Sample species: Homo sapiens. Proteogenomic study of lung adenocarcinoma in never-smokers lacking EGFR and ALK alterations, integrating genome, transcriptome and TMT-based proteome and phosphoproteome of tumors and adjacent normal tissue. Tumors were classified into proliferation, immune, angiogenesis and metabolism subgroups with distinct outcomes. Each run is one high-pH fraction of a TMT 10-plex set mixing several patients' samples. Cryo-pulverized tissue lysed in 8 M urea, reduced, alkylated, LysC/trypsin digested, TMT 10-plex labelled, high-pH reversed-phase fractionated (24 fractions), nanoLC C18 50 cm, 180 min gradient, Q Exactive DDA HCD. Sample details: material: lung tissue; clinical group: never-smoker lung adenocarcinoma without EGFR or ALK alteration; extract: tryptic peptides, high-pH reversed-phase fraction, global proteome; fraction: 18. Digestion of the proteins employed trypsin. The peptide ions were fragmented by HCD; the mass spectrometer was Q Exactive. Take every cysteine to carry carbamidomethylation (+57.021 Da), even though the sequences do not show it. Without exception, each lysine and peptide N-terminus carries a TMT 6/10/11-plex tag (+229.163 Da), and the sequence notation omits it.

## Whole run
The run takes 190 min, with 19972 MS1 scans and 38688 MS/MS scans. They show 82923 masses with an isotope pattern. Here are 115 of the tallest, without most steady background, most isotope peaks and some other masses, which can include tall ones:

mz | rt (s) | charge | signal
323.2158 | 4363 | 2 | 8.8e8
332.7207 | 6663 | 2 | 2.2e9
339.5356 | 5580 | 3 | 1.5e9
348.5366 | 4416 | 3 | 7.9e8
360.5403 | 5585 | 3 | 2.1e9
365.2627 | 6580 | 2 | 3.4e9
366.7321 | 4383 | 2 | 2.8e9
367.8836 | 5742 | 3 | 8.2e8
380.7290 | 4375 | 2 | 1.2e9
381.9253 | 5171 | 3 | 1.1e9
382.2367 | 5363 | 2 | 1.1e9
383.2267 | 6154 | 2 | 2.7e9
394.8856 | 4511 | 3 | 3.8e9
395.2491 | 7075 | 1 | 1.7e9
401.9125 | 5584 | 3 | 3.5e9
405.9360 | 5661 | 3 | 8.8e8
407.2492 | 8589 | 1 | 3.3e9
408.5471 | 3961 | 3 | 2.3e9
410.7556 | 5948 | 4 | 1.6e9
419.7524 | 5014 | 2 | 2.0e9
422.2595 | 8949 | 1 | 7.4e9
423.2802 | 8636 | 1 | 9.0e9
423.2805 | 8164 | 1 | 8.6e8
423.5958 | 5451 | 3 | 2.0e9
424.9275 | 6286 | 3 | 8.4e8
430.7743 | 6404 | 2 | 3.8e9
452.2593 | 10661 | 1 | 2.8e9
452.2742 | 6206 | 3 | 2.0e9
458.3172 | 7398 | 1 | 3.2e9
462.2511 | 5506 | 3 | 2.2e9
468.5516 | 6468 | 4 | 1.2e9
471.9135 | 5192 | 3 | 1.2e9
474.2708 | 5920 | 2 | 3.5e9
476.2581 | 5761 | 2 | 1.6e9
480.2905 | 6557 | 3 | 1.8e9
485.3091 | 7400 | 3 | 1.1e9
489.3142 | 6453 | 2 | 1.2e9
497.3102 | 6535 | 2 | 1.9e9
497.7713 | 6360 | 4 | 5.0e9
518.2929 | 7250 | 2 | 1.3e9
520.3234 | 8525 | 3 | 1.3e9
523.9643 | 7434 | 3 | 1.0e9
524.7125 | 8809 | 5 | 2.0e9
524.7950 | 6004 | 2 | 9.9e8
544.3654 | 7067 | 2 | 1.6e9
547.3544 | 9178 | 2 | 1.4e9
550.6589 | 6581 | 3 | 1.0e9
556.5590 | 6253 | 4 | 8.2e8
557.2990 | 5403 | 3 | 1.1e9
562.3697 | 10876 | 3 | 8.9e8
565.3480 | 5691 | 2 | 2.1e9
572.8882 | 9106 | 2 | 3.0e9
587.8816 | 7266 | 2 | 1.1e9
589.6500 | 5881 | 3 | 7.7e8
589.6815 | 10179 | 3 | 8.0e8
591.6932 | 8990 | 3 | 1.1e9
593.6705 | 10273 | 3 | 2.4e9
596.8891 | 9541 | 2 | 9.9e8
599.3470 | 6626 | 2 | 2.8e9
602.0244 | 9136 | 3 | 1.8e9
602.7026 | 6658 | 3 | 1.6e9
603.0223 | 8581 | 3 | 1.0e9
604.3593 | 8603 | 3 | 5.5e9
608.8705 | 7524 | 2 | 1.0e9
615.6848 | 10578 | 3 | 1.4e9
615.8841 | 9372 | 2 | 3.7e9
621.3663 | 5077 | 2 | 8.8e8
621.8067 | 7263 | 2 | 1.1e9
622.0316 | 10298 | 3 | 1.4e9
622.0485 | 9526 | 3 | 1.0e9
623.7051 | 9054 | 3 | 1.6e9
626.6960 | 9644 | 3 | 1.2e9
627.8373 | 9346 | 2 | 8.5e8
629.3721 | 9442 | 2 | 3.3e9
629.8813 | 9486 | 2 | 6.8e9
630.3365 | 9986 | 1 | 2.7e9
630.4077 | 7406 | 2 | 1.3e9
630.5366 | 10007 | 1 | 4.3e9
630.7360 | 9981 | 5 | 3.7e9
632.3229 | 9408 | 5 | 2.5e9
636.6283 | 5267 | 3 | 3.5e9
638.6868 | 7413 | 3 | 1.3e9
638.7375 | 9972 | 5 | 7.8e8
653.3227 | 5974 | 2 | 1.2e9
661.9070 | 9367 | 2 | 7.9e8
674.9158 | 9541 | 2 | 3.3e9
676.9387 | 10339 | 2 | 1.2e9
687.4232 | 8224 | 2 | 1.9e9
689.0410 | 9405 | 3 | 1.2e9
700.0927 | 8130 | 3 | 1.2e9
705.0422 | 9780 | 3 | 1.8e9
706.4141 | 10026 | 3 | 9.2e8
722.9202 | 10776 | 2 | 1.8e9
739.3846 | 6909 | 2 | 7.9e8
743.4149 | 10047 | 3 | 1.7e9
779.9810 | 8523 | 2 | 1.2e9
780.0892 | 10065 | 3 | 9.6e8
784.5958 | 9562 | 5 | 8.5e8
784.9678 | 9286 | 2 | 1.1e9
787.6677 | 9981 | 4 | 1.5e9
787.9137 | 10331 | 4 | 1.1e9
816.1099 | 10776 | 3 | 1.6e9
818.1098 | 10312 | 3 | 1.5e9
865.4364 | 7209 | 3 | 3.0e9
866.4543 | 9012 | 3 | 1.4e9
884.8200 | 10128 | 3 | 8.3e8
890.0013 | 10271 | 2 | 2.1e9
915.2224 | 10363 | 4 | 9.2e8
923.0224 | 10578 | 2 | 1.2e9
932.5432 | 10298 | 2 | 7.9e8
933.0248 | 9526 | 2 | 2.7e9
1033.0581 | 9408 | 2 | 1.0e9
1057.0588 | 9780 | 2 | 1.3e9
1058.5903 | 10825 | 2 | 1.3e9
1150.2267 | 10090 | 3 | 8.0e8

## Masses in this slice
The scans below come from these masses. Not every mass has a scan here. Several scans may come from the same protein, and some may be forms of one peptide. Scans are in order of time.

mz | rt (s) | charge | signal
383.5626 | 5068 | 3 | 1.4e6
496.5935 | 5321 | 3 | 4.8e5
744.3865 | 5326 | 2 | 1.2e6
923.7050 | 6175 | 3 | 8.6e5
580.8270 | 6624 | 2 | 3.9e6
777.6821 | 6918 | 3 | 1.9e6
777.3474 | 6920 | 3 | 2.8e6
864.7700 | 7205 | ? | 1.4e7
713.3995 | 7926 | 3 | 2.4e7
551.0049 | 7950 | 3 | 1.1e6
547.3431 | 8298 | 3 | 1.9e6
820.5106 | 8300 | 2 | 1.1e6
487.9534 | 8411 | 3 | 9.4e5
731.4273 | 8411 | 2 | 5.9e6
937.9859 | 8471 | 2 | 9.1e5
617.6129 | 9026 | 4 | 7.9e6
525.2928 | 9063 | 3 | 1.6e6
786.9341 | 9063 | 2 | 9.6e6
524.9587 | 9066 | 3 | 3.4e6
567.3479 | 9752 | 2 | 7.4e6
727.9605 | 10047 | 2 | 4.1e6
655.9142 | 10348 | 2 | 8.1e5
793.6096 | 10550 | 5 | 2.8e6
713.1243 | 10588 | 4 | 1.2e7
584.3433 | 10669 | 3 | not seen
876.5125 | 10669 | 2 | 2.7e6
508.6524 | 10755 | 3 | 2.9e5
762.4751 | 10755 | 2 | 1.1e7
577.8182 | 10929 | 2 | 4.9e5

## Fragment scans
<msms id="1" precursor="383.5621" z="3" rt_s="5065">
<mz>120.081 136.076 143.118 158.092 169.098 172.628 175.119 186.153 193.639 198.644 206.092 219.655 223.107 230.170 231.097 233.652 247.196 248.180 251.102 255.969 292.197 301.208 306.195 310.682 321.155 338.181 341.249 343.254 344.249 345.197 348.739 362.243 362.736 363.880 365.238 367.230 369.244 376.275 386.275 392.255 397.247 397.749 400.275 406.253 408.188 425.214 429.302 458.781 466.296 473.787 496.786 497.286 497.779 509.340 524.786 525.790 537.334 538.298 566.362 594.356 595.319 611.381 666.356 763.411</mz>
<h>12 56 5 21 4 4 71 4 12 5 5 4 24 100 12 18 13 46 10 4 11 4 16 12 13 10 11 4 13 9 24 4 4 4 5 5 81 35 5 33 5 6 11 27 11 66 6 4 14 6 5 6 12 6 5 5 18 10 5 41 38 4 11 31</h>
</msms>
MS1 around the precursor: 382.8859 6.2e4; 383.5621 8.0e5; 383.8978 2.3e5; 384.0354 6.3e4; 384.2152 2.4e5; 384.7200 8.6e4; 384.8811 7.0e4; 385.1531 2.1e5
Ions assigned: 175.119 -> y1 +R, 338.181 -> y2 +Y, 425.214 -> y3 +S, 538.298 -> y4 +I, 595.319 -> y5 +G, 666.356 -> y6 +A, 763.411 -> y7 +P, 386.275 -> b1 +R, 193.639 -> b1++, 611.381 -> b4 +PAG, 306.195 -> b4++, 362.736 -> b5++ +I, 406.253 -> b6++ +S, 158.092 -> y1-NH3, 321.155 -> y2-NH3, 408.188 -> y3-NH3, 466.296 -> b2-NH3, 233.652 -> b2-NH3++, 537.334 -> b3-NH3, 594.356 -> b4-NH3, 397.247 -> b6-H2O++, 169.098 -> int(PA), 223.107 -> int(SY-CO), 251.102 -> int(SY), 136.076 -> immonium Y, 230.170 -> cleaved tag
Leading candidate: RPAGISYR
How sure: 99%
Alternative assignments: none found
Source protein: Two pore channel protein 1 (TPCN1, Q9ULQ1)

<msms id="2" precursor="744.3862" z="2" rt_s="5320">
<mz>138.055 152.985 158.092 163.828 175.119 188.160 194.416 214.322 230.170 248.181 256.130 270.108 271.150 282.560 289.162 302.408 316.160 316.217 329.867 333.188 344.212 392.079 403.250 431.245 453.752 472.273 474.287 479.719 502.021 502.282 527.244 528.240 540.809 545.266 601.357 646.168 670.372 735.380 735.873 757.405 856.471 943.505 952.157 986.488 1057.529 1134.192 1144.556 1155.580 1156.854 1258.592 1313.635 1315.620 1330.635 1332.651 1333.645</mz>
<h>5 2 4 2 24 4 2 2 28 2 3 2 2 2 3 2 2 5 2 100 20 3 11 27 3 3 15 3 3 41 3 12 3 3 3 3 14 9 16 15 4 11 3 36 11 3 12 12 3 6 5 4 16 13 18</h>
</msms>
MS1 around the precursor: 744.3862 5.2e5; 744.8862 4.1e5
Ions assigned: 175.119 -> y1 +R, 333.188 -> y3 +GT, 545.266 -> y5 +PD, 986.488 -> y10, 1057.529 -> y11 +A, 1144.556 -> y12 +S, 344.212 -> b1 +N, 431.245 -> b2 +S, 502.282 -> b3 +A, 670.372 -> b5 +PA, 757.405 -> b6 +S, 856.471 -> b7 +V, 943.505 -> b8 +S, 1155.580 -> b10 +PD, 158.092 -> y1-NH3, 316.160 -> y3-NH3, 528.240 -> y5-NH3, 316.217 -> a1, 403.250 -> a2, 474.287 -> a3, 735.380 -> p-H2O++, 735.873 -> p-NH3++, 256.130 -> int(SAP), 270.108 -> int(PDG), 230.170 -> cleaved tag
Leading candidate: NSAPASVSPDGTR
How sure: 99%
Alternative assignments: none found
Source protein: Dedicator of cytokinesis protein 4 (DOCK4, Q8N1I0)

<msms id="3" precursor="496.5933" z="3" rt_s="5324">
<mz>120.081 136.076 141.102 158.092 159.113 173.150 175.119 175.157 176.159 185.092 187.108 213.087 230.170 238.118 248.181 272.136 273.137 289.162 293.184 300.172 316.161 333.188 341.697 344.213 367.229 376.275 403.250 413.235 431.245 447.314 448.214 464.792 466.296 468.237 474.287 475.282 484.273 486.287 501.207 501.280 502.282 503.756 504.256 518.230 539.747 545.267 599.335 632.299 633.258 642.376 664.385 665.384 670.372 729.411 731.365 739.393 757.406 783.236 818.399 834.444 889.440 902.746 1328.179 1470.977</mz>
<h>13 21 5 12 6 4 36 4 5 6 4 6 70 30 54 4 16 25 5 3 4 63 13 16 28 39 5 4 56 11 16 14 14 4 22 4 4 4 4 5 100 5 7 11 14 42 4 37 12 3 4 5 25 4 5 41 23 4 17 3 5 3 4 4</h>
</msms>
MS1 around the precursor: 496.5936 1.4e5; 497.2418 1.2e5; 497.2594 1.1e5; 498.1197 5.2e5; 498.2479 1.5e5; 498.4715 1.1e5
Same neutral mass as scan 2, at another charge and at about the same time. The peaks in common include that scan's b1, b2, b3, b5, b6, y1, y3 and y5.
Ions assigned: 175.119 -> y1 +R, 333.188 -> y3 +GT, 448.214 -> y4 +D, 545.267 -> y5 +P, 273.137 -> y5++, 632.299 -> y6 +S, 731.365 -> y7 +V, 818.399 -> y8 +S, 889.440 -> y9 +A, 344.213 -> b1 +N, 431.245 -> b2 +S, 502.282 -> b3 +A, 599.335 -> b4 +P, 670.372 -> b5 +A, 757.406 -> b6 +S, 158.092 -> y1-NH3, 316.161 -> y3-NH3, 413.235 -> b2-H2O, 484.273 -> b3-H2O, 739.393 -> b6-H2O, 403.250 -> a2, 474.287 -> a3, 642.376 -> a5, 729.411 -> a6, 159.113 -> int(SV-CO), 185.092 -> int(SP), 187.108 -> int(SV), 213.087 -> int(PD), 230.170 -> cleaved tag
Leading candidate: NSAPASVSPDGTR
How sure: 99%
Alternative assignments: none found
Source protein: Dedicator of cytokinesis protein 4 (DOCK4, Q8N1I0)

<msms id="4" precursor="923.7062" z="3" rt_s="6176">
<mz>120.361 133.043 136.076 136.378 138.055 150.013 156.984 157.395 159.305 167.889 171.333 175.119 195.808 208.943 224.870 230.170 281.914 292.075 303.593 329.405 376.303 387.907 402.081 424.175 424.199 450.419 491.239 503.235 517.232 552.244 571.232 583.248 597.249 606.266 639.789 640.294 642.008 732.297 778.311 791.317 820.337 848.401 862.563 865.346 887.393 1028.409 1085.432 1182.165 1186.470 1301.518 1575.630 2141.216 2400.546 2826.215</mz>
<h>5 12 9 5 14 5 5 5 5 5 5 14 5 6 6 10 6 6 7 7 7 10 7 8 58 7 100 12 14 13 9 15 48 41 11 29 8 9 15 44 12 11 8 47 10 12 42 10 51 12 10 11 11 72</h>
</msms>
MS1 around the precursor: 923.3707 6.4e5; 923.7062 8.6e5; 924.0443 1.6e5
Ions assigned: 175.119 -> y1 +R, 491.239 -> y4 +CGV, 606.266 -> y5 +D, 778.311 -> y7 +GD, 865.346 -> y8 +S, 1028.409 -> y9 +Y, 1085.432 -> y10 +G, 1186.470 -> y11 +T, 424.199 -> b5++, 517.232 -> b7++ +GE, 597.249 -> b8++ +C, 791.317 -> b11++ +ICD, 424.175 -> y8-H2O++, 887.393 -> b6-NH3, 133.043 -> immonium C(cam), 136.076 -> immonium Y, 230.170 -> cleaved tag
Leading candidate: GRCEDGECICDTGYSGDDCGVR as its M+2 isotope
How sure: 99%
Alternative assignments: none found
Source protein: Tenascin-X (TNXB, P22105)

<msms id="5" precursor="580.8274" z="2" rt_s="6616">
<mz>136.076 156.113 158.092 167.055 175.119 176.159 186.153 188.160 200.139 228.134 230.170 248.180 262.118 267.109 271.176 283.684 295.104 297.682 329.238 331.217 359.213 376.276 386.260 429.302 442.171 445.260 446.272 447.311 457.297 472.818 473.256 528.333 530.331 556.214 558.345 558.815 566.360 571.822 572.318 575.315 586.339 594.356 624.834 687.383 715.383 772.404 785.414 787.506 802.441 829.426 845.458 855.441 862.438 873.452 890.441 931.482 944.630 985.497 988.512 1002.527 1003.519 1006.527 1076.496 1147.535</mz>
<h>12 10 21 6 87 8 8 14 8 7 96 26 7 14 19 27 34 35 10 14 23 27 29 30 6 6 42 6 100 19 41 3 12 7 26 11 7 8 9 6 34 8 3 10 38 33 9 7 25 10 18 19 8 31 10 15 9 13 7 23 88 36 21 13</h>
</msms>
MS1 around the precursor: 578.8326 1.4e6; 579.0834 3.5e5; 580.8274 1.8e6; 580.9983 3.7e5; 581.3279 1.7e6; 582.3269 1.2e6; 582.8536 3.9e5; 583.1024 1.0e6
Ions assigned: 175.119 -> y1 +R, 446.272 -> y4 +GTL, 575.315 -> y5 +E, 802.441 -> y7 +NL, 359.213 -> b1 +E, 473.256 -> b2 +N, 586.339 -> b3 +L, 715.383 -> b4 +E, 772.404 -> b5 +G, 873.452 -> b6 +T, 158.092 -> y1-NH3, 271.176 -> y2-NH3, 785.414 -> y7-NH3, 855.441 -> b6-H2O, 331.217 -> a1, 445.260 -> a2, 558.345 -> a3, 687.383 -> a4, 845.458 -> a6, 571.822 -> p-H2O++, 572.318 -> p-NH3++, 230.170 -> cleaved tag
Leading candidate: ENLEGTLR
How sure: 99%
Alternative assignments: none found
Source protein: LIM domain kinase 2 (LIMK2, P53671)

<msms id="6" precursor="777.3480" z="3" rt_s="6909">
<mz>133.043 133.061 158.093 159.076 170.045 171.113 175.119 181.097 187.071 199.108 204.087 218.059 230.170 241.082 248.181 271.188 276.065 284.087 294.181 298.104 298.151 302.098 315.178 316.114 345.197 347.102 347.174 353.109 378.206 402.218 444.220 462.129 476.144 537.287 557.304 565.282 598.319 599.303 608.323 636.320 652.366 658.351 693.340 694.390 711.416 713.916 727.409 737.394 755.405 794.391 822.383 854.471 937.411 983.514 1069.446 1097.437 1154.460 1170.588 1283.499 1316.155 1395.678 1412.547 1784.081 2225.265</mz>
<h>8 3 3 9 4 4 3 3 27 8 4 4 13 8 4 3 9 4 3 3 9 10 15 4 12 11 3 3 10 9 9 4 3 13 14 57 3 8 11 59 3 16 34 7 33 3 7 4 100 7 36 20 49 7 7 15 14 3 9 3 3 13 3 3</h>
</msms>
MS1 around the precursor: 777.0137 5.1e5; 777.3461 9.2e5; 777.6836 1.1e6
Ions assigned: 175.119 -> y1 +R, 345.197 -> b1 +D, 402.218 -> b2 +G, 565.282 -> b3 +Y, 636.320 -> b4 +A, 693.340 -> b5 +G, 822.383 -> b6 +E, 937.411 -> b7 +D, 1097.437 -> b8 +C, 1154.460 -> b9 +G, 1283.499 -> b10 +E, 1412.547 -> b11 +E, 158.093 -> y1-NH3, 315.178 -> y3-CH4SO, 444.220 -> y4-CH4SO, 557.304 -> y5-CH4SO, 658.351 -> y6-CH4SO, 755.405 -> y7-CH4SO, 854.471 -> y8-CH4SO, 983.514 -> y9-CH4SO, 537.287 -> a3, 608.323 -> a4, 794.391 -> a6, 1069.446 -> a8, 159.076 -> int(GE-CO), 171.113 -> int(PT-CO), 181.097 -> int(PT-H2O), 187.071 -> int(GE), 199.108 -> int(PT), 218.059 -> int(CG), 276.065 -> int(DC), 284.087 -> int(GED-H2O), 298.104 -> int(GEE-H2O), 302.098 -> int(GED), 316.114 -> int(GEE), 347.102 -> int(CGE), 462.129 -> int(GEDC), 476.144 -> int(CGEE), 133.043 -> immonium C(cam), 230.170 -> cleaved tag
Leading candidate: DGYAGEDCGEEVPTIEGM[Oxidation]R
How sure: 90%
Alternative assignments: none found
Source protein: Tenascin-X (TNXB, P22105)

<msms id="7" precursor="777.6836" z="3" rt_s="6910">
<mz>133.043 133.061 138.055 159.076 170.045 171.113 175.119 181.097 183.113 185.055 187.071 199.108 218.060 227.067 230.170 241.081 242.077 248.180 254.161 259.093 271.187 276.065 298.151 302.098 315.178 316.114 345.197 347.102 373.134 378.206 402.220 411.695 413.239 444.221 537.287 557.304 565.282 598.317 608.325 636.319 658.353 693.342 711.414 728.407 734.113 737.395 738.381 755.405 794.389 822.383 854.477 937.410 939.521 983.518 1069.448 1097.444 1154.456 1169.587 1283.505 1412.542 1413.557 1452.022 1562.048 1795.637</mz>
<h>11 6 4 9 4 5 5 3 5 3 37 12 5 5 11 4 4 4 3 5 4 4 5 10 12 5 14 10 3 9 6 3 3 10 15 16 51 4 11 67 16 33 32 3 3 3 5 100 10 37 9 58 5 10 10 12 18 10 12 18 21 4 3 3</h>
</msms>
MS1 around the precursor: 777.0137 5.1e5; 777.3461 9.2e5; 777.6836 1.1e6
Ions assigned: 175.119 -> y1 +R, 345.197 -> b1 +D, 402.220 -> b2 +G, 565.282 -> b3 +Y, 636.319 -> b4 +A, 693.342 -> b5 +G, 822.383 -> b6 +E, 937.410 -> b7 +D, 1097.444 -> b8 +C, 1154.456 -> b9 +G, 1283.505 -> b10 +E, 1412.542 -> b11 +E, 315.178 -> y3-CH4SO, 444.221 -> y4-CH4SO, 557.304 -> y5-CH4SO, 658.353 -> y6-CH4SO, 755.405 -> y7-CH4SO, 854.477 -> y8-CH4SO, 983.518 -> y9-CH4SO, 1169.587 -> y11-CH4SO, 537.287 -> a3, 608.325 -> a4, 794.389 -> a6, 1069.448 -> a8, 159.076 -> int(GE-CO), 171.113 -> int(PT-CO), 181.097 -> int(PT-H2O), 187.071 -> int(GE), 199.108 -> int(PT), 218.060 -> int(CG), 241.081 -> int(EE-H2O), 259.093 -> int(EE), 276.065 -> int(DC), 302.098 -> int(GED), 316.114 -> int(GEE), 347.102 -> int(CGE), 373.134 -> int(AGED), 133.043 -> immonium C(cam), 230.170 -> cleaved tag, 1413.557 -> b11 13C
Leading candidate: DGYAGEDCGEEVPTIEGM[Oxidation]R as its M+1 isotope
How sure: 80%
Alternative assignments: DGYAGEDCGEEVP[Oxidation]TIEGMR as its M+1 isotope (10%)
The site of the modification is ambiguous.
Source protein: Tenascin-X (TNXB, P22105)

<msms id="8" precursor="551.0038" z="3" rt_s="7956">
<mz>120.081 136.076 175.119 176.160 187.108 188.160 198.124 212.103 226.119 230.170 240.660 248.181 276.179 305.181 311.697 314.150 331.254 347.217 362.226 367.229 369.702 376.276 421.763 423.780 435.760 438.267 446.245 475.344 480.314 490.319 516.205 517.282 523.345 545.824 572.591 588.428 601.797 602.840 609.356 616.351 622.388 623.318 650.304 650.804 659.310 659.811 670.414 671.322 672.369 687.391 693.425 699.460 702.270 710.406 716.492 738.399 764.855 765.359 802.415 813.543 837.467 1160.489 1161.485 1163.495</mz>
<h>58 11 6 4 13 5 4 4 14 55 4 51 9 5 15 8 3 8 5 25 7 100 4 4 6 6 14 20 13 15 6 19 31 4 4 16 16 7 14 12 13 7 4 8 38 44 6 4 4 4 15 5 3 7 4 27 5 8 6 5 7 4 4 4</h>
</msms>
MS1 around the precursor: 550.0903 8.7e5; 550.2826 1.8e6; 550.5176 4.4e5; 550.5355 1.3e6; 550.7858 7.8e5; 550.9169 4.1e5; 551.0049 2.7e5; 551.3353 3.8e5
Ions assigned: 376.276 -> y1 +K, 475.344 -> y2 +V, 588.428 -> y3 +L, 716.492 -> y4 +Q, 813.543 -> y5 +P, 367.229 -> b1 +H, 480.314 -> b2 +L, 240.660 -> b2++, 609.356 -> b3 +E, 305.181 -> b3++, 738.399 -> b4 +E, 369.702 -> b4++, 837.467 -> b5 +V, 699.460 -> y4-NH3, 710.406 -> a4, 230.170 -> cleaved tag
Leading candidate: HLEEVPQLVK as its M+1 isotope
How sure: 99%
Alternative assignments: none found
Source protein: NLR family CARD domain-containing protein 4 (NLRC4, Q9NPP4)

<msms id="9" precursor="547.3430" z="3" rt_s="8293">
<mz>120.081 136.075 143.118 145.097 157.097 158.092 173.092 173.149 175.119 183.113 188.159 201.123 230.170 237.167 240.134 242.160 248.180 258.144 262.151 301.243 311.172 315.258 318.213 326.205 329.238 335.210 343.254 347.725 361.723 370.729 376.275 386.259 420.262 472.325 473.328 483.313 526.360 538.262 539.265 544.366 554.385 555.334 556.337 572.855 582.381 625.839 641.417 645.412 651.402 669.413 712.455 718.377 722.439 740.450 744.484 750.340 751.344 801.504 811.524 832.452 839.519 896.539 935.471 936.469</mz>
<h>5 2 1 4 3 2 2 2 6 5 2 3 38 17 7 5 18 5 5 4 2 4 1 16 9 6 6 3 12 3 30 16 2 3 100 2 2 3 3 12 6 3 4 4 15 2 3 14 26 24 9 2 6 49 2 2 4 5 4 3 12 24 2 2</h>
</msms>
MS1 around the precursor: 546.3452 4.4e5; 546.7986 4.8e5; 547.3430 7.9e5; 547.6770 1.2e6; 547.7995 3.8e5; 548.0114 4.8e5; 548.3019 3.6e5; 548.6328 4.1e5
Ions assigned: 376.275 -> y1 +K, 473.328 -> y2 +P, 237.167 -> y2++, 544.366 -> y3 +A, 645.412 -> y4 +T, 744.484 -> y5 +V, 801.504 -> y6 +G, 329.238 -> b1 +V, 386.259 -> b2 +G, 483.313 -> b3 +P, 582.381 -> b4 +V, 669.413 -> b5 +S, 740.450 -> b6 +A, 839.519 -> b7 +V, 896.539 -> b8 +G, 651.402 -> b5-H2O, 722.439 -> b6-H2O, 301.243 -> a1, 554.385 -> a4, 641.417 -> a5, 712.455 -> a6, 811.524 -> a7, 145.097 -> int(TA-CO), 157.097 -> int(VG), 173.092 -> int(TA), 183.113 -> int(VT-H2O), 201.123 -> int(VT), 240.134 -> int(VSA-H2O), 258.144 -> int(VSA), 230.170 -> cleaved tag
Leading candidate: VGPVSAVGVTAPK
How sure: 99%
Alternative assignments: none found
Source protein: Tenascin-X (TNXB, P22105)

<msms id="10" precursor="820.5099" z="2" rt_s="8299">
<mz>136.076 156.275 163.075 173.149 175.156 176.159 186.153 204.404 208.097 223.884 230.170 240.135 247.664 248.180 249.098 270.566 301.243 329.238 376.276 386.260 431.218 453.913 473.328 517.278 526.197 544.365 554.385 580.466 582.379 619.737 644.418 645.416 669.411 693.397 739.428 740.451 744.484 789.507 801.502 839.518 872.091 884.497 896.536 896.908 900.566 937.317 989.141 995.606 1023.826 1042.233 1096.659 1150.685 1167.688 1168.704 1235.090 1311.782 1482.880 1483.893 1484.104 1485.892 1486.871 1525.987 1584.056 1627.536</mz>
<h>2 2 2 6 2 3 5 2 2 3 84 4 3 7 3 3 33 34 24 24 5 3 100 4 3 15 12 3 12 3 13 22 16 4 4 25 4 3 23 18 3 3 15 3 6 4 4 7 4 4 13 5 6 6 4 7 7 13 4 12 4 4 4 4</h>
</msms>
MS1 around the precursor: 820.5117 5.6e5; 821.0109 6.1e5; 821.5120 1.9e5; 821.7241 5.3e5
Same neutral mass as scan 9, at another charge and at about the same time. Recurring here: that scan's b7, b8, y1, y2, y3, y4, y5 and y6.
Ions assigned: 376.276 -> y1 +K, 473.328 -> y2 +P, 544.365 -> y3 +A, 645.416 -> y4 +T, 744.484 -> y5 +V, 801.502 -> y6 +G, 900.566 -> y7 +V, 1311.782 -> y12, 329.238 -> b1 +V, 386.260 -> b2 +G, 582.379 -> b4 +PV, 669.411 -> b5 +S, 740.451 -> b6 +A, 839.518 -> b7 +V, 896.536 -> b8 +G, 995.606 -> b9 +V, 1096.659 -> b10 +T, 1167.688 -> b11 +A, 301.243 -> a1, 554.385 -> a4, 230.170 -> cleaved tag
Leading candidate: VGPVSAVGVTAPK
How sure: 99%
Alternative assignments: none found
Source protein: Tenascin-X (TNXB, P22105)

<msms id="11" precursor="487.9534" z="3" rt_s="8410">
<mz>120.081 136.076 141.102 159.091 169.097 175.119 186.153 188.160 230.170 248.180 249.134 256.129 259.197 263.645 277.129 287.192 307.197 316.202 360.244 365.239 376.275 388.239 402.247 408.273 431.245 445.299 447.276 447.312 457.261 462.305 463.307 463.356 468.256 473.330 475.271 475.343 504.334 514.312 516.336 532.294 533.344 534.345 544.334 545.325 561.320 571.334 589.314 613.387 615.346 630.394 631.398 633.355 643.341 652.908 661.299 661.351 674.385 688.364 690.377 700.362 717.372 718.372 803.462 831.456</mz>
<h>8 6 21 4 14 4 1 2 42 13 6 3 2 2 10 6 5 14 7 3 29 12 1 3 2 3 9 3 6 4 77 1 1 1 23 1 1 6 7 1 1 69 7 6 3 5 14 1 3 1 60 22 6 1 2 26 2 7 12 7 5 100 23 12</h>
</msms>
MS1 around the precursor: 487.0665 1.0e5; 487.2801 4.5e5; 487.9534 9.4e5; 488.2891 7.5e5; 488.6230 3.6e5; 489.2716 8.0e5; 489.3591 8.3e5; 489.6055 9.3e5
Ions assigned: 376.275 -> y1 +K, 463.307 -> y2 +S, 534.345 -> y3 +A, 631.398 -> y4 +P, 316.202 -> y4++, 287.192 -> b1 +G, 388.239 -> b2 +T, 475.271 -> b3 +S, 661.351 -> b4 +W, 718.372 -> b5 +G, 831.456 -> b6 +L, 445.299 -> y2-H2O, 516.336 -> y3-H2O, 613.387 -> y4-H2O, 307.197 -> y4-H2O++, 457.261 -> b3-H2O, 643.341 -> b4-H2O, 700.362 -> b5-H2O, 259.197 -> a1, 360.244 -> a2, 447.276 -> a3, 633.355 -> a4, 690.377 -> a5, 803.462 -> a6, 141.102 -> int(PA-CO), 169.097 -> int(PA), 256.129 -> int(PAS), 159.091 -> immonium W, 230.170 -> cleaved tag
Leading candidate: GTSWGLPASK
How sure: 99%
Alternative assignments: none found
Source protein: Tenascin-X (TNXB, P22105)

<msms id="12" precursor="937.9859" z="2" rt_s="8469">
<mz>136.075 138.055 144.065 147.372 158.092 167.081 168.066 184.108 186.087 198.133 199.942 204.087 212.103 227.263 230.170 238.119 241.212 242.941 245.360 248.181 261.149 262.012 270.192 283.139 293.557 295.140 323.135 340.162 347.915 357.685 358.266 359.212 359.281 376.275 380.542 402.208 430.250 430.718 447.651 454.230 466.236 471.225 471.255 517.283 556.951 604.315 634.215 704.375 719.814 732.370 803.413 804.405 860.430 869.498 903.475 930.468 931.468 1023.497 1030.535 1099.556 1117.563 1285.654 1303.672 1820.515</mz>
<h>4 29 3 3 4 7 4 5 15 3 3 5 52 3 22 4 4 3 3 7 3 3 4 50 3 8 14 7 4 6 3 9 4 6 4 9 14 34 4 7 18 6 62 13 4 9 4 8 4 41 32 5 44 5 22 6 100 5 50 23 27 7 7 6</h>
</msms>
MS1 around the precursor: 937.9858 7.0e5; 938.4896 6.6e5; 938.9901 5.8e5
Ions assigned: 471.255 -> y5, 359.212 -> b1 +E, 430.250 -> b2 +A, 517.283 -> b3 +S, 604.315 -> b4 +S, 732.370 -> b5 +Q, 803.413 -> b6 +A, 860.430 -> b7 +G, 931.468 -> b8 +A, 1030.535 -> b9 +V, 1117.563 -> b10 +S, 1303.672 -> b12 +VS, 454.230 -> y5-NH3, 1099.556 -> b10-H2O, 1285.654 -> b12-H2O, 704.375 -> a5, 903.475 -> a8, 158.092 -> int(NA-CO), 184.108 -> int(PN-CO), 186.087 -> int(NA), 212.103 -> int(PN), 283.139 -> int(PNA), 340.162 -> int(PNAG), 230.170 -> cleaved tag
Leading candidate: EASSQAGAVSVSTPNAGL
How sure: 99%
Alternative assignments: none found
Source protein: Isoform 2 of Neuroblast differentiation-associated protein AHNAK (AHNAK, Q09666-2)

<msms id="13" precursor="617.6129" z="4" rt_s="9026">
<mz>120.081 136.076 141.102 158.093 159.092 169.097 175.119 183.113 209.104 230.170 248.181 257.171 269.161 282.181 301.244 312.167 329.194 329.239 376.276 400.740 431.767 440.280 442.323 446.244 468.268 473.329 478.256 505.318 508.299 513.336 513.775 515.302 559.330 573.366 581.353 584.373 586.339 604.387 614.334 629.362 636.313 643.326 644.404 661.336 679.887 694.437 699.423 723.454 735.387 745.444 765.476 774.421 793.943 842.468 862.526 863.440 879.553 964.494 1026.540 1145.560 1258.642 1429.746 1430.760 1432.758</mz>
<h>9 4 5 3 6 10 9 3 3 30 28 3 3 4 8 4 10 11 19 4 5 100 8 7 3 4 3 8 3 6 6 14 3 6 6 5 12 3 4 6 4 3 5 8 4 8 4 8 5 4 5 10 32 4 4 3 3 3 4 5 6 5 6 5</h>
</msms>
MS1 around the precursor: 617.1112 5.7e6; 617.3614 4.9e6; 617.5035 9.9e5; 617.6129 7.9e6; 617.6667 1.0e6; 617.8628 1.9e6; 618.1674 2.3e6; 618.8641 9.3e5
Ions assigned: 175.119 -> y1 +R, 329.194 -> y3 +PG, 879.553 -> y8, 440.280 -> y8++, 329.239 -> b1 +V, 442.323 -> b2 +I, 573.366 -> b3 +M, 644.404 -> b4 +A, 745.444 -> b5 +T, 508.299 -> b7++ +NR, 629.362 -> b9++ +IE, 679.887 -> b10++ +T, 793.943 -> b12++ +LD, 842.468 -> b13++ +P, 158.093 -> y1-NH3, 312.167 -> y3-NH3, 468.268 -> y4-NH3, 581.353 -> y5-NH3, 694.437 -> y6-NH3, 765.476 -> y7-NH3, 862.526 -> y8-NH3, 431.767 -> y8-NH3++, 301.244 -> a1, 141.102 -> int(PA-CO), 169.097 -> int(PA), 282.181 -> int(PAL), 230.170 -> cleaved tag
Leading candidate: VIMATNRIETLDPALIRPGR as its M+2 isotope
How sure: 99%
Alternative assignments: none found
Source protein: 26S proteasome regulatory subunit 4 (PSMC1, P62191)

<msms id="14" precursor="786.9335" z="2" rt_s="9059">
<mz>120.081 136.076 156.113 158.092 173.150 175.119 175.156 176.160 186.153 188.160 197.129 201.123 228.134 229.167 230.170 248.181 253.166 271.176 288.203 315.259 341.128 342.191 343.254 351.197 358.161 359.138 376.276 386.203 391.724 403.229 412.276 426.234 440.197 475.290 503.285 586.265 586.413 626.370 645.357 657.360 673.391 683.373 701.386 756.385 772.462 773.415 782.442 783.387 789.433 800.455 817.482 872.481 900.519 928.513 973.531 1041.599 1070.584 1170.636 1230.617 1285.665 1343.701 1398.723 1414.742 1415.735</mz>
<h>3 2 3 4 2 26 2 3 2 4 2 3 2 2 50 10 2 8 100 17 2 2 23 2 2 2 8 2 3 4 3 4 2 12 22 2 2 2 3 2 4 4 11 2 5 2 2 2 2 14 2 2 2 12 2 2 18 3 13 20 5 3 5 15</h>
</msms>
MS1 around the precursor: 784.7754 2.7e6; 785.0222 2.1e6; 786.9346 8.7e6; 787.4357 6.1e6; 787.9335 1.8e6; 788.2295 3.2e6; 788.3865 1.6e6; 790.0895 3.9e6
Ions assigned: 175.119 -> y1 +R, 288.203 -> y2 +I, 403.229 -> y3 +D, 645.357 -> y5 +LE, 773.415 -> y6 +Q, 872.481 -> y7 +V, 973.531 -> y8 +T, 1070.584 -> y9 +P, 1230.617 -> y10 +C, 343.254 -> b1 +L, 503.285 -> b2 +C, 701.386 -> b4 +PT, 800.455 -> b5 +V, 928.513 -> b6 +Q, 1041.599 -> b7 +L, 1170.636 -> b8 +E, 1285.665 -> b9 +D, 158.092 -> y1-NH3, 271.176 -> y2-NH3, 386.203 -> y3-NH3, 756.385 -> y6-NH3, 683.373 -> b4-H2O, 782.442 -> b5-H2O, 315.259 -> a1, 475.290 -> a2, 673.391 -> a4, 772.462 -> a5, 900.519 -> a6, 201.123 -> int(TV), 228.134 -> int(VQ), 341.128 -> int(CPT-H2O), 358.161 -> int(LED), 359.138 -> int(CPT), 426.234 -> int(PTVQ), 230.170 -> cleaved tag
Leading candidate: LCPTVQLEDIR
How sure: 99%
Alternative assignments: none found
Source protein: Transient receptor potential cation channel subfamily V member 2 (TRPV2, Q9Y5S1)

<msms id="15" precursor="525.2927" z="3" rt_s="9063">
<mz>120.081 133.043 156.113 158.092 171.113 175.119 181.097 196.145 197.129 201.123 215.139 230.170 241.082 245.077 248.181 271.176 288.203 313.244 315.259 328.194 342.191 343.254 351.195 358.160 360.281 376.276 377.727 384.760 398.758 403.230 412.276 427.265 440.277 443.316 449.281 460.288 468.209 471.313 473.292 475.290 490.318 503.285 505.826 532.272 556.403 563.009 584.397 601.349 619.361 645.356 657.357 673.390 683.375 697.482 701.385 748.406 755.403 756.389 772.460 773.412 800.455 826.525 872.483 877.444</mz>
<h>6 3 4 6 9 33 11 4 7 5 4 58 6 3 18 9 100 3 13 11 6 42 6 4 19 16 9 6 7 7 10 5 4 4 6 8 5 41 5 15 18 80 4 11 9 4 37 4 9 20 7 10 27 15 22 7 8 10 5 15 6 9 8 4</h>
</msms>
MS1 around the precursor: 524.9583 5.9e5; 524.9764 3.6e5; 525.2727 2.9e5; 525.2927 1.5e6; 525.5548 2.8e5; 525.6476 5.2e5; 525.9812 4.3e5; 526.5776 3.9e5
Ions assigned: 175.119 -> y1 +R, 288.203 -> y2 +I, 403.230 -> y3 +D, 532.272 -> y4 +E, 645.356 -> y5 +L, 773.412 -> y6 +Q, 872.483 -> y7 +V, 343.254 -> b1 +L, 503.285 -> b2 +C, 701.385 -> b4 +PT, 800.455 -> b5 +V, 158.092 -> y1-NH3, 271.176 -> y2-NH3, 755.403 -> y6-H2O, 756.389 -> y6-NH3, 683.375 -> b4-H2O, 315.259 -> a1, 475.290 -> a2, 673.390 -> a4, 772.460 -> a5, 201.123 -> int(TV), 245.077 -> int(ED), 358.160 -> int(LED), 133.043 -> immonium C(cam), 230.170 -> cleaved tag
Leading candidate: LCPTVQLEDIR as its M+1 isotope
How sure: 99%
Alternative assignments: none found
Source protein: Transient receptor potential cation channel subfamily V member 2 (TRPV2, Q9Y5S1)

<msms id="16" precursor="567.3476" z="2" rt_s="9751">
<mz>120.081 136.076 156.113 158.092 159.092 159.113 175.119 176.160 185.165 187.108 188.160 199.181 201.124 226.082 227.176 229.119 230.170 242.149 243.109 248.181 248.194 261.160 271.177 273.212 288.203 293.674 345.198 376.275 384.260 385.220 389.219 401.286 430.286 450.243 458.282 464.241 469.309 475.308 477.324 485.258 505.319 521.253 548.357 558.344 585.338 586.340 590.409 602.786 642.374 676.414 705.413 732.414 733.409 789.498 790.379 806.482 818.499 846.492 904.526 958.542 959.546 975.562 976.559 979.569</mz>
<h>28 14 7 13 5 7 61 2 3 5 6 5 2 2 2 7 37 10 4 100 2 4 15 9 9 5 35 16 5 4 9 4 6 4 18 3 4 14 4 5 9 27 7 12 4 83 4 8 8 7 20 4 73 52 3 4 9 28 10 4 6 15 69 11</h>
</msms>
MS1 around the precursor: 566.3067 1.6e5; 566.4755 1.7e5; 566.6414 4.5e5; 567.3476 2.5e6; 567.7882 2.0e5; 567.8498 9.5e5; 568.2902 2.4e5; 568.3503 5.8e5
Ions assigned: 175.119 -> y1 +R, 288.203 -> y2 +L, 401.286 -> y3 +L, 548.357 -> y4 +F, 676.414 -> y5 +Q, 789.498 -> y6 +L, 345.198 -> b1 +D, 458.282 -> b2 +L, 586.340 -> b3 +Q, 733.409 -> b4 +F, 846.492 -> b5 +L, 158.092 -> y1-NH3, 271.177 -> y2-NH3, 384.260 -> y3-NH3, 430.286 -> a2, 705.413 -> a4, 818.499 -> a5, 558.344 -> p-H2O++, 199.181 -> int(LL-CO), 227.176 -> int(LL), 242.149 -> int(LQ), 261.160 -> int(FL), 389.219 -> int(LQF), 120.081 -> immonium F, 230.170 -> cleaved tag
Leading candidate: DLQFLLR
How sure: 99%
Alternative assignments: none found
Source protein: Alpha-1,6-mannosylglycoprotein 6-beta-N-acetylglucosaminyltransferase A (MGAT5, Q09328)

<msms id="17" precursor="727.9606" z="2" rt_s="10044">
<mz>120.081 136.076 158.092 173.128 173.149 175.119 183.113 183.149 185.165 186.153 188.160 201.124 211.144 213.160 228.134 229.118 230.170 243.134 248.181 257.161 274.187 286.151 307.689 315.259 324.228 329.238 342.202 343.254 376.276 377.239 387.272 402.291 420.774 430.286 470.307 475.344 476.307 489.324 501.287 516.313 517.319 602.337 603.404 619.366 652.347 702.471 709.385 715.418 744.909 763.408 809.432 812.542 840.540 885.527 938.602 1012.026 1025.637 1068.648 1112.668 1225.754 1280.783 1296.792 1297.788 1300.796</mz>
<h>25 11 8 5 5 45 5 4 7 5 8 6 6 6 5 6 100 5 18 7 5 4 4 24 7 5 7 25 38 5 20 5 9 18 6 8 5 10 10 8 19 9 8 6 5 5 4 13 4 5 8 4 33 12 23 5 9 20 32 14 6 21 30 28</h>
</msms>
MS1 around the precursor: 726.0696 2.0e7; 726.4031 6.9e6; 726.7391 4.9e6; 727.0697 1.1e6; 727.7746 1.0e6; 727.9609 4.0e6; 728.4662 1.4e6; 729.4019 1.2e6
Ions assigned: 175.119 -> y1 +R, 274.187 -> y2 +V, 387.272 -> y3 +I, 516.313 -> y4 +E, 938.602 -> y8, 1025.637 -> y9 +S, 1112.668 -> y10 +S, 343.254 -> b1 +L, 430.286 -> b2 +S, 517.319 -> b3 +S, 840.540 -> b6 +PLI, 1068.648 -> b8 +VE, 158.092 -> y1-NH3, 257.161 -> y2-NH3, 315.259 -> a1, 402.291 -> a2, 489.324 -> a3, 812.542 -> a6, 324.228 -> int(PLI), 342.202 -> int(IVE), 230.170 -> cleaved tag
Leading candidate: LSSPLIVEIVR
How sure: 99%
Alternative assignments: none found
Source protein: Leucine-zipper-like transcriptional regulator 1 (LZTR1, Q8N653)

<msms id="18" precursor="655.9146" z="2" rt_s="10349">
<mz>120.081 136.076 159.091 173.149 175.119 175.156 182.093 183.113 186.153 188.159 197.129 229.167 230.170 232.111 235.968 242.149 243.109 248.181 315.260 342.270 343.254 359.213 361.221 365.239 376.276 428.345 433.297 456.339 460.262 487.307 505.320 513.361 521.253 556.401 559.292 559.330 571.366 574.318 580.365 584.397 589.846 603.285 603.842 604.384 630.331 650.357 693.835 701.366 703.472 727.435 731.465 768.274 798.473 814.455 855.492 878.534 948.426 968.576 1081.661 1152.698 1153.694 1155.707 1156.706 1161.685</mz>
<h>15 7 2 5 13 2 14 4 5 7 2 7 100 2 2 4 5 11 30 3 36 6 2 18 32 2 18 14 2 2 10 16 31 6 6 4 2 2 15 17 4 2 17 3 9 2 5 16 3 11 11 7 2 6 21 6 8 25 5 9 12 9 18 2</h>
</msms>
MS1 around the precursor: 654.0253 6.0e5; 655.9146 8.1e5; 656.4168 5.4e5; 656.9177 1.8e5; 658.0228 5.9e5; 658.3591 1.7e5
Ions assigned: 376.276 -> y1 +K, 433.297 -> y2 +G, 580.365 -> y3 +F, 727.435 -> y4 +F, 798.473 -> y5 +A, 855.492 -> y6 +G, 968.576 -> y7 +L, 343.254 -> b1 +I, 456.339 -> b2 +L, 513.361 -> b3 +G, 584.397 -> b4 +A, 731.465 -> b5 +F, 878.534 -> b6 +F, 315.260 -> a1, 428.345 -> a2, 556.401 -> a4, 703.472 -> a5, 242.149 -> int(LGA), 120.081 -> immonium F, 230.170 -> cleaved tag
Leading candidate: ILGAFFGK
How sure: 99%
Alternative assignments: none found
Source protein: NLR family CARD domain-containing protein 4 (NLRC4, Q9NPP4)

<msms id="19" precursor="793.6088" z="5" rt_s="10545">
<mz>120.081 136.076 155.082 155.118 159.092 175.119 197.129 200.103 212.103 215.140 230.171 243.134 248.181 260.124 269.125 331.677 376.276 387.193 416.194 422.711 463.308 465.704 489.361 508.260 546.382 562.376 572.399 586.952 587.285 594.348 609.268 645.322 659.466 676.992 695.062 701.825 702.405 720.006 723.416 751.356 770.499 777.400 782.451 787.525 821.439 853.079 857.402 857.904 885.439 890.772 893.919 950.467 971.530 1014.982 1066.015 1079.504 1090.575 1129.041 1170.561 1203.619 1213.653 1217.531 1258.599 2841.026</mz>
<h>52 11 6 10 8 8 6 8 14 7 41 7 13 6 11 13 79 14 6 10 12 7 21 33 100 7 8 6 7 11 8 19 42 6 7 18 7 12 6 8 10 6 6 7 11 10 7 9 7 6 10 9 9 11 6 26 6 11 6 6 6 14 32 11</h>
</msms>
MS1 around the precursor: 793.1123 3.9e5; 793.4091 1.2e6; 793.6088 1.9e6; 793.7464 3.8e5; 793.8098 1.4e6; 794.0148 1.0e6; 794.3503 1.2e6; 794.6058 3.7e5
Ions assigned: 376.276 -> y1 +K, 489.361 -> y2 +L, 546.382 -> y3 +G, 659.466 -> y4 +L, 787.525 -> y5 +Q, 508.260 -> b2 +YD, 645.322 -> b3 +H, 387.193 -> b4++ +Q, 422.711 -> b5++ +A, 1217.531 -> b8 +EED, 609.268 -> b8++, 893.919 -> b12++, 950.467 -> b13++ +I, 1014.982 -> b14++ +E, 676.992 -> b14+++, 1079.504 -> b15++ +E, 720.006 -> b15+++, 1129.041 -> b16++ +V, 770.499 -> y5-NH3, 1170.561 -> b17-H2O++, 155.082 -> int(GP), 200.103 -> int(QA), 212.103 -> int(PN), 215.140 -> int(IE-CO), 243.134 -> int(IE), 269.125 -> int(GPN), 416.194 -> int(GPNF), 120.081 -> immonium F, 136.076 -> immonium Y, 159.092 -> immonium W, 230.171 -> cleaved tag
Leading candidate: YDHQAEEDLRNWIEEVTGM[Oxidation]SIGPNFQLGLK
How sure: 90%
Alternative assignments: none found
Source protein: Calponin-3 (CNN3, Q15417)

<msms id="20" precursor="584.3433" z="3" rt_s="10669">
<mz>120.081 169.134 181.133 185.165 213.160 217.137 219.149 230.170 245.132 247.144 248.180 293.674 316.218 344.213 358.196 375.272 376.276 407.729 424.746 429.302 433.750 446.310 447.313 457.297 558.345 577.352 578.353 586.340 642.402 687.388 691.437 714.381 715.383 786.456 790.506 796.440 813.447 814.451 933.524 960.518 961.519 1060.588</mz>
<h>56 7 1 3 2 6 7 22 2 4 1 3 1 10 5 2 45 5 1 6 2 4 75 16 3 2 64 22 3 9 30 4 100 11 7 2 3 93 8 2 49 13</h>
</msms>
Ions assigned: 376.276 -> y1 +K, 447.313 -> y2 +A, 578.353 -> y3 +M, 691.437 -> y4 +L, 790.506 -> y5 +V, 344.213 -> b1 +N, 457.297 -> b2 +I, 586.340 -> b3 +E, 715.383 -> b4 +E, 814.451 -> b5 +V, 961.519 -> b6 +F, 1060.588 -> b7 +V, 796.440 -> b5-H2O, 316.218 -> a1, 429.302 -> a2, 558.345 -> a3, 687.388 -> a4, 786.456 -> a5, 933.524 -> a6, 185.165 -> int(VL-CO), 213.160 -> int(VL), 217.137 -> int(LM-CO), 219.149 -> int(VF-CO), 245.132 -> int(LM), 247.144 -> int(VF), 120.081 -> immonium F, 230.170 -> cleaved tag
Leading candidate: NIEEVFVLMAK
How sure: 99%
Alternative assignments: none found
Source protein: Ras-related protein Rab-19 (RAB19, A4D1S5)

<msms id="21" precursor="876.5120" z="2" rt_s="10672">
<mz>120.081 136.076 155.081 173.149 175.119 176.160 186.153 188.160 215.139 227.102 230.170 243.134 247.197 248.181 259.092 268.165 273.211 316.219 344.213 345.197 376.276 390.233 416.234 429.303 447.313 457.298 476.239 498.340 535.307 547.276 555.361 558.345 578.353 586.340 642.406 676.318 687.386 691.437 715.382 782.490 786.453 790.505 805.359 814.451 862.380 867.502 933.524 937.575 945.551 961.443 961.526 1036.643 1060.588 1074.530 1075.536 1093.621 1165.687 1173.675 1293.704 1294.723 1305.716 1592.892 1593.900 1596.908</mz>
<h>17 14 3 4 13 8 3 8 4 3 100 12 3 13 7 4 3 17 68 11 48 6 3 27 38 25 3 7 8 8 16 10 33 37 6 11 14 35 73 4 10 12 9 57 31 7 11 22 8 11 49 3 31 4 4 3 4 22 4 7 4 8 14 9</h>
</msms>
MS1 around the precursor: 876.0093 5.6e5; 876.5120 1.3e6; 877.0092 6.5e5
Ions assigned: 376.276 -> y1 +K, 447.313 -> y2 +A, 578.353 -> y3 +M, 691.437 -> y4 +L, 790.505 -> y5 +V, 937.575 -> y6 +F, 1036.643 -> y7 +V, 1165.687 -> y8 +E, 1294.723 -> y9 +E, 344.213 -> b1 +N, 457.298 -> b2 +I, 586.340 -> b3 +E, 715.382 -> b4 +E, 814.451 -> b5 +V, 961.526 -> b6 +F, 1060.588 -> b7 +V, 1173.675 -> b8 +L, 316.219 -> a1, 429.303 -> a2, 558.345 -> a3, 687.386 -> a4, 786.453 -> a5, 933.524 -> a6, 867.502 -> p-NH3++, 215.139 -> int(IE-CO), 243.134 -> int(IE), 259.092 -> int(EE), 120.081 -> immonium F, 230.170 -> cleaved tag
Leading candidate: NIEEVFVLMAK as its M+1 isotope
How sure: 99%
Alternative assignments: none found
Source protein: Ras-related protein Rab-19 (RAB19, A4D1S5)

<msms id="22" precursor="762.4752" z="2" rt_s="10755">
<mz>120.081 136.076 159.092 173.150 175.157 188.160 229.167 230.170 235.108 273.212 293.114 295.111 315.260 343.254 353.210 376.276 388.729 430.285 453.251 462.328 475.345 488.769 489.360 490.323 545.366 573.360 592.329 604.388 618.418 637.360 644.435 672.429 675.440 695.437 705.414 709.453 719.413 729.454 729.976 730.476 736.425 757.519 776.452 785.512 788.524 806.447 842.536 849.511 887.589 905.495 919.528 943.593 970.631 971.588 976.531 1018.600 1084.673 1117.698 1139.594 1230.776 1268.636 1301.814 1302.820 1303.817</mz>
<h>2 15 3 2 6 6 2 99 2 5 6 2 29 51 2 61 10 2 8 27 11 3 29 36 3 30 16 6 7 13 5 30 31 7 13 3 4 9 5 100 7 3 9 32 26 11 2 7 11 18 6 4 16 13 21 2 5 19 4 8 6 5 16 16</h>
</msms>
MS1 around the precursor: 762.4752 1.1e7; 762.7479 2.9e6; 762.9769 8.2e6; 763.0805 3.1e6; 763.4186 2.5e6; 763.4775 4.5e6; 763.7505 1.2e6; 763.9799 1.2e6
Ions assigned: 376.276 -> y1 +K, 489.360 -> y2 +L, 675.440 -> y3 +W, 788.524 -> y4 +L, 887.589 -> y5 +V, 343.254 -> b1 +L, 490.323 -> b2 +F, 637.360 -> b3 +M[Oxidation], 736.425 -> b4 +V, 849.511 -> b5 +L, 970.631 -> y6-CH4SO, 1117.698 -> y7-CH4SO, 573.360 -> b3-CH4SO, 672.429 -> b4-CH4SO, 785.512 -> b5-CH4SO, 971.588 -> b6-CH4SO, 1084.673 -> b7-CH4SO, 315.260 -> a1, 462.328 -> a2, 730.476 -> p-CH4SO++, 120.081 -> immonium F, 159.092 -> immonium W, 230.170 -> cleaved tag
Leading candidate: LFM[Oxidation]VLWLK
How sure: 99%
Alternative assignments: none found
Source protein: Chloride intracellular channel protein 1 (CLIC1, O00299)
Probably co-isolated: FSQLAEAYEVLSDEVK/3 at m/z 762.75, with 475.345 -> y2, 592.329 -> b3, 604.388 -> y3, 705.414 -> b4, 719.413 -> y4, 776.452 -> b5, 806.447 -> y5, 905.495 -> b6, 919.528 -> y6, 976.531 -> b7, 1018.600 -> y7, 1139.594 -> b8, 1268.636 -> b9

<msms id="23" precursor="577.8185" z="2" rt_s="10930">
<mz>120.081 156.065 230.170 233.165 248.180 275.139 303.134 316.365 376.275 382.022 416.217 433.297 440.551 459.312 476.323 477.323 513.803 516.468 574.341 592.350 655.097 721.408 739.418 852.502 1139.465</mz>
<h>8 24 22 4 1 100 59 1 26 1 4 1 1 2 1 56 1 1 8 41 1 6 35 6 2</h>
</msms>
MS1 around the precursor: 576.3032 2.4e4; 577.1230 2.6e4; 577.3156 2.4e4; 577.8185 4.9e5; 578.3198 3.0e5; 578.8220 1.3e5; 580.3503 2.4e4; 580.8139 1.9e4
Ions assigned: nothing assigned
Leading candidate: no confident match

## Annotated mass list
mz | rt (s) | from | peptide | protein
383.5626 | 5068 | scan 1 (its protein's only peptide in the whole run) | RPAGISYR | TPCN1 (rests on one peptide)
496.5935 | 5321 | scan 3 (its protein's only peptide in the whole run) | NSAPASVSPDGTR | DOCK4 (rests on one peptide)
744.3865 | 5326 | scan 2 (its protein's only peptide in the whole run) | NSAPASVSPDGTR | DOCK4 (rests on one peptide)
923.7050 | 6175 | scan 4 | GRCEDGECICDTGYSGDDCGVR as its M+2 isotope | TNXB
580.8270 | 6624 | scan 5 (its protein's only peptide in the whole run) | ENLEGTLR | LIMK2 (rests on one peptide)
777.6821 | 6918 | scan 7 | DGYAGEDCGEEVPTIEGM[Oxidation]R as its M+1 isotope (site uncertain) | TNXB
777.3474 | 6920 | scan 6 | DGYAGEDCGEEVPTIEGM[Oxidation]R | TNXB
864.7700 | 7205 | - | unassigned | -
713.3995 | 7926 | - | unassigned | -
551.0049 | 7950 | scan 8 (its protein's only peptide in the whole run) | HLEEVPQLVK as its M+1 isotope | NLRC4 (rests on one peptide)
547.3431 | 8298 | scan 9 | VGPVSAVGVTAPK | TNXB
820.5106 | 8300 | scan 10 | VGPVSAVGVTAPK | TNXB
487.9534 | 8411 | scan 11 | GTSWGLPASK | TNXB
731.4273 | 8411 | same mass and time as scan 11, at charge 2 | GTSWGLPASK | TNXB
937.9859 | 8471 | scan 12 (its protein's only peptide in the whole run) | EASSQAGAVSVSTPNAGL | AHNAK (rests on one peptide)
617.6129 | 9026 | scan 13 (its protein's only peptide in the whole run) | VIMATNRIETLDPALIRPGR as its M+2 isotope | PSMC1 (rests on one peptide)
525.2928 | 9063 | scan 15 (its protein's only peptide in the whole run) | LCPTVQLEDIR as its M+1 isotope | TRPV2 (rests on one peptide)
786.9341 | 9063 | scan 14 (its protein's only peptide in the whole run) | LCPTVQLEDIR | TRPV2 (rests on one peptide)
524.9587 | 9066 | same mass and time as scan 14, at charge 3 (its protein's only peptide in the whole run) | LCPTVQLEDIR | TRPV2 (rests on one peptide)
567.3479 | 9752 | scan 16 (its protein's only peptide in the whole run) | DLQFLLR | MGAT5 (rests on one peptide)
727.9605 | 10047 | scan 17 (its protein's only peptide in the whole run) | LSSPLIVEIVR | LZTR1 (rests on one peptide)
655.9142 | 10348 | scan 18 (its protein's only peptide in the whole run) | ILGAFFGK | NLRC4 (rests on one peptide)
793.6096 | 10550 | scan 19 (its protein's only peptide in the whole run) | YDHQAEEDLRNWIEEVTGM[Oxidation]SIGPNFQLGLK | CNN3 (rests on one peptide)
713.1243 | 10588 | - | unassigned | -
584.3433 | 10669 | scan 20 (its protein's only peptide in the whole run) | NIEEVFVLMAK | RAB19 (rests on one peptide)
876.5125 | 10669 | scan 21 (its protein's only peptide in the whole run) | NIEEVFVLMAK as its M+1 isotope | RAB19 (rests on one peptide)
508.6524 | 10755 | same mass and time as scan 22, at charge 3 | LFM[Oxidation]VLWLK | CLIC1
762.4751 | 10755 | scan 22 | LFM[Oxidation]VLWLK | CLIC1
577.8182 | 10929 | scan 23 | unassigned | -

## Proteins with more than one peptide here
- Scans 4, 6, 7, 9, 10 and 11: 4 peptides of Tenascin-X (TNXB, P22105). These scans cover residues 381-402, 738-756, 825-834 and 3029-3041 of its 4244 residues.
- Scans 8 and 18: 2 peptides of NLR family CARD domain-containing protein 4 (NLRC4, Q9NPP4). These scans cover residues 902-911 and 926-933 of its 1024 residues.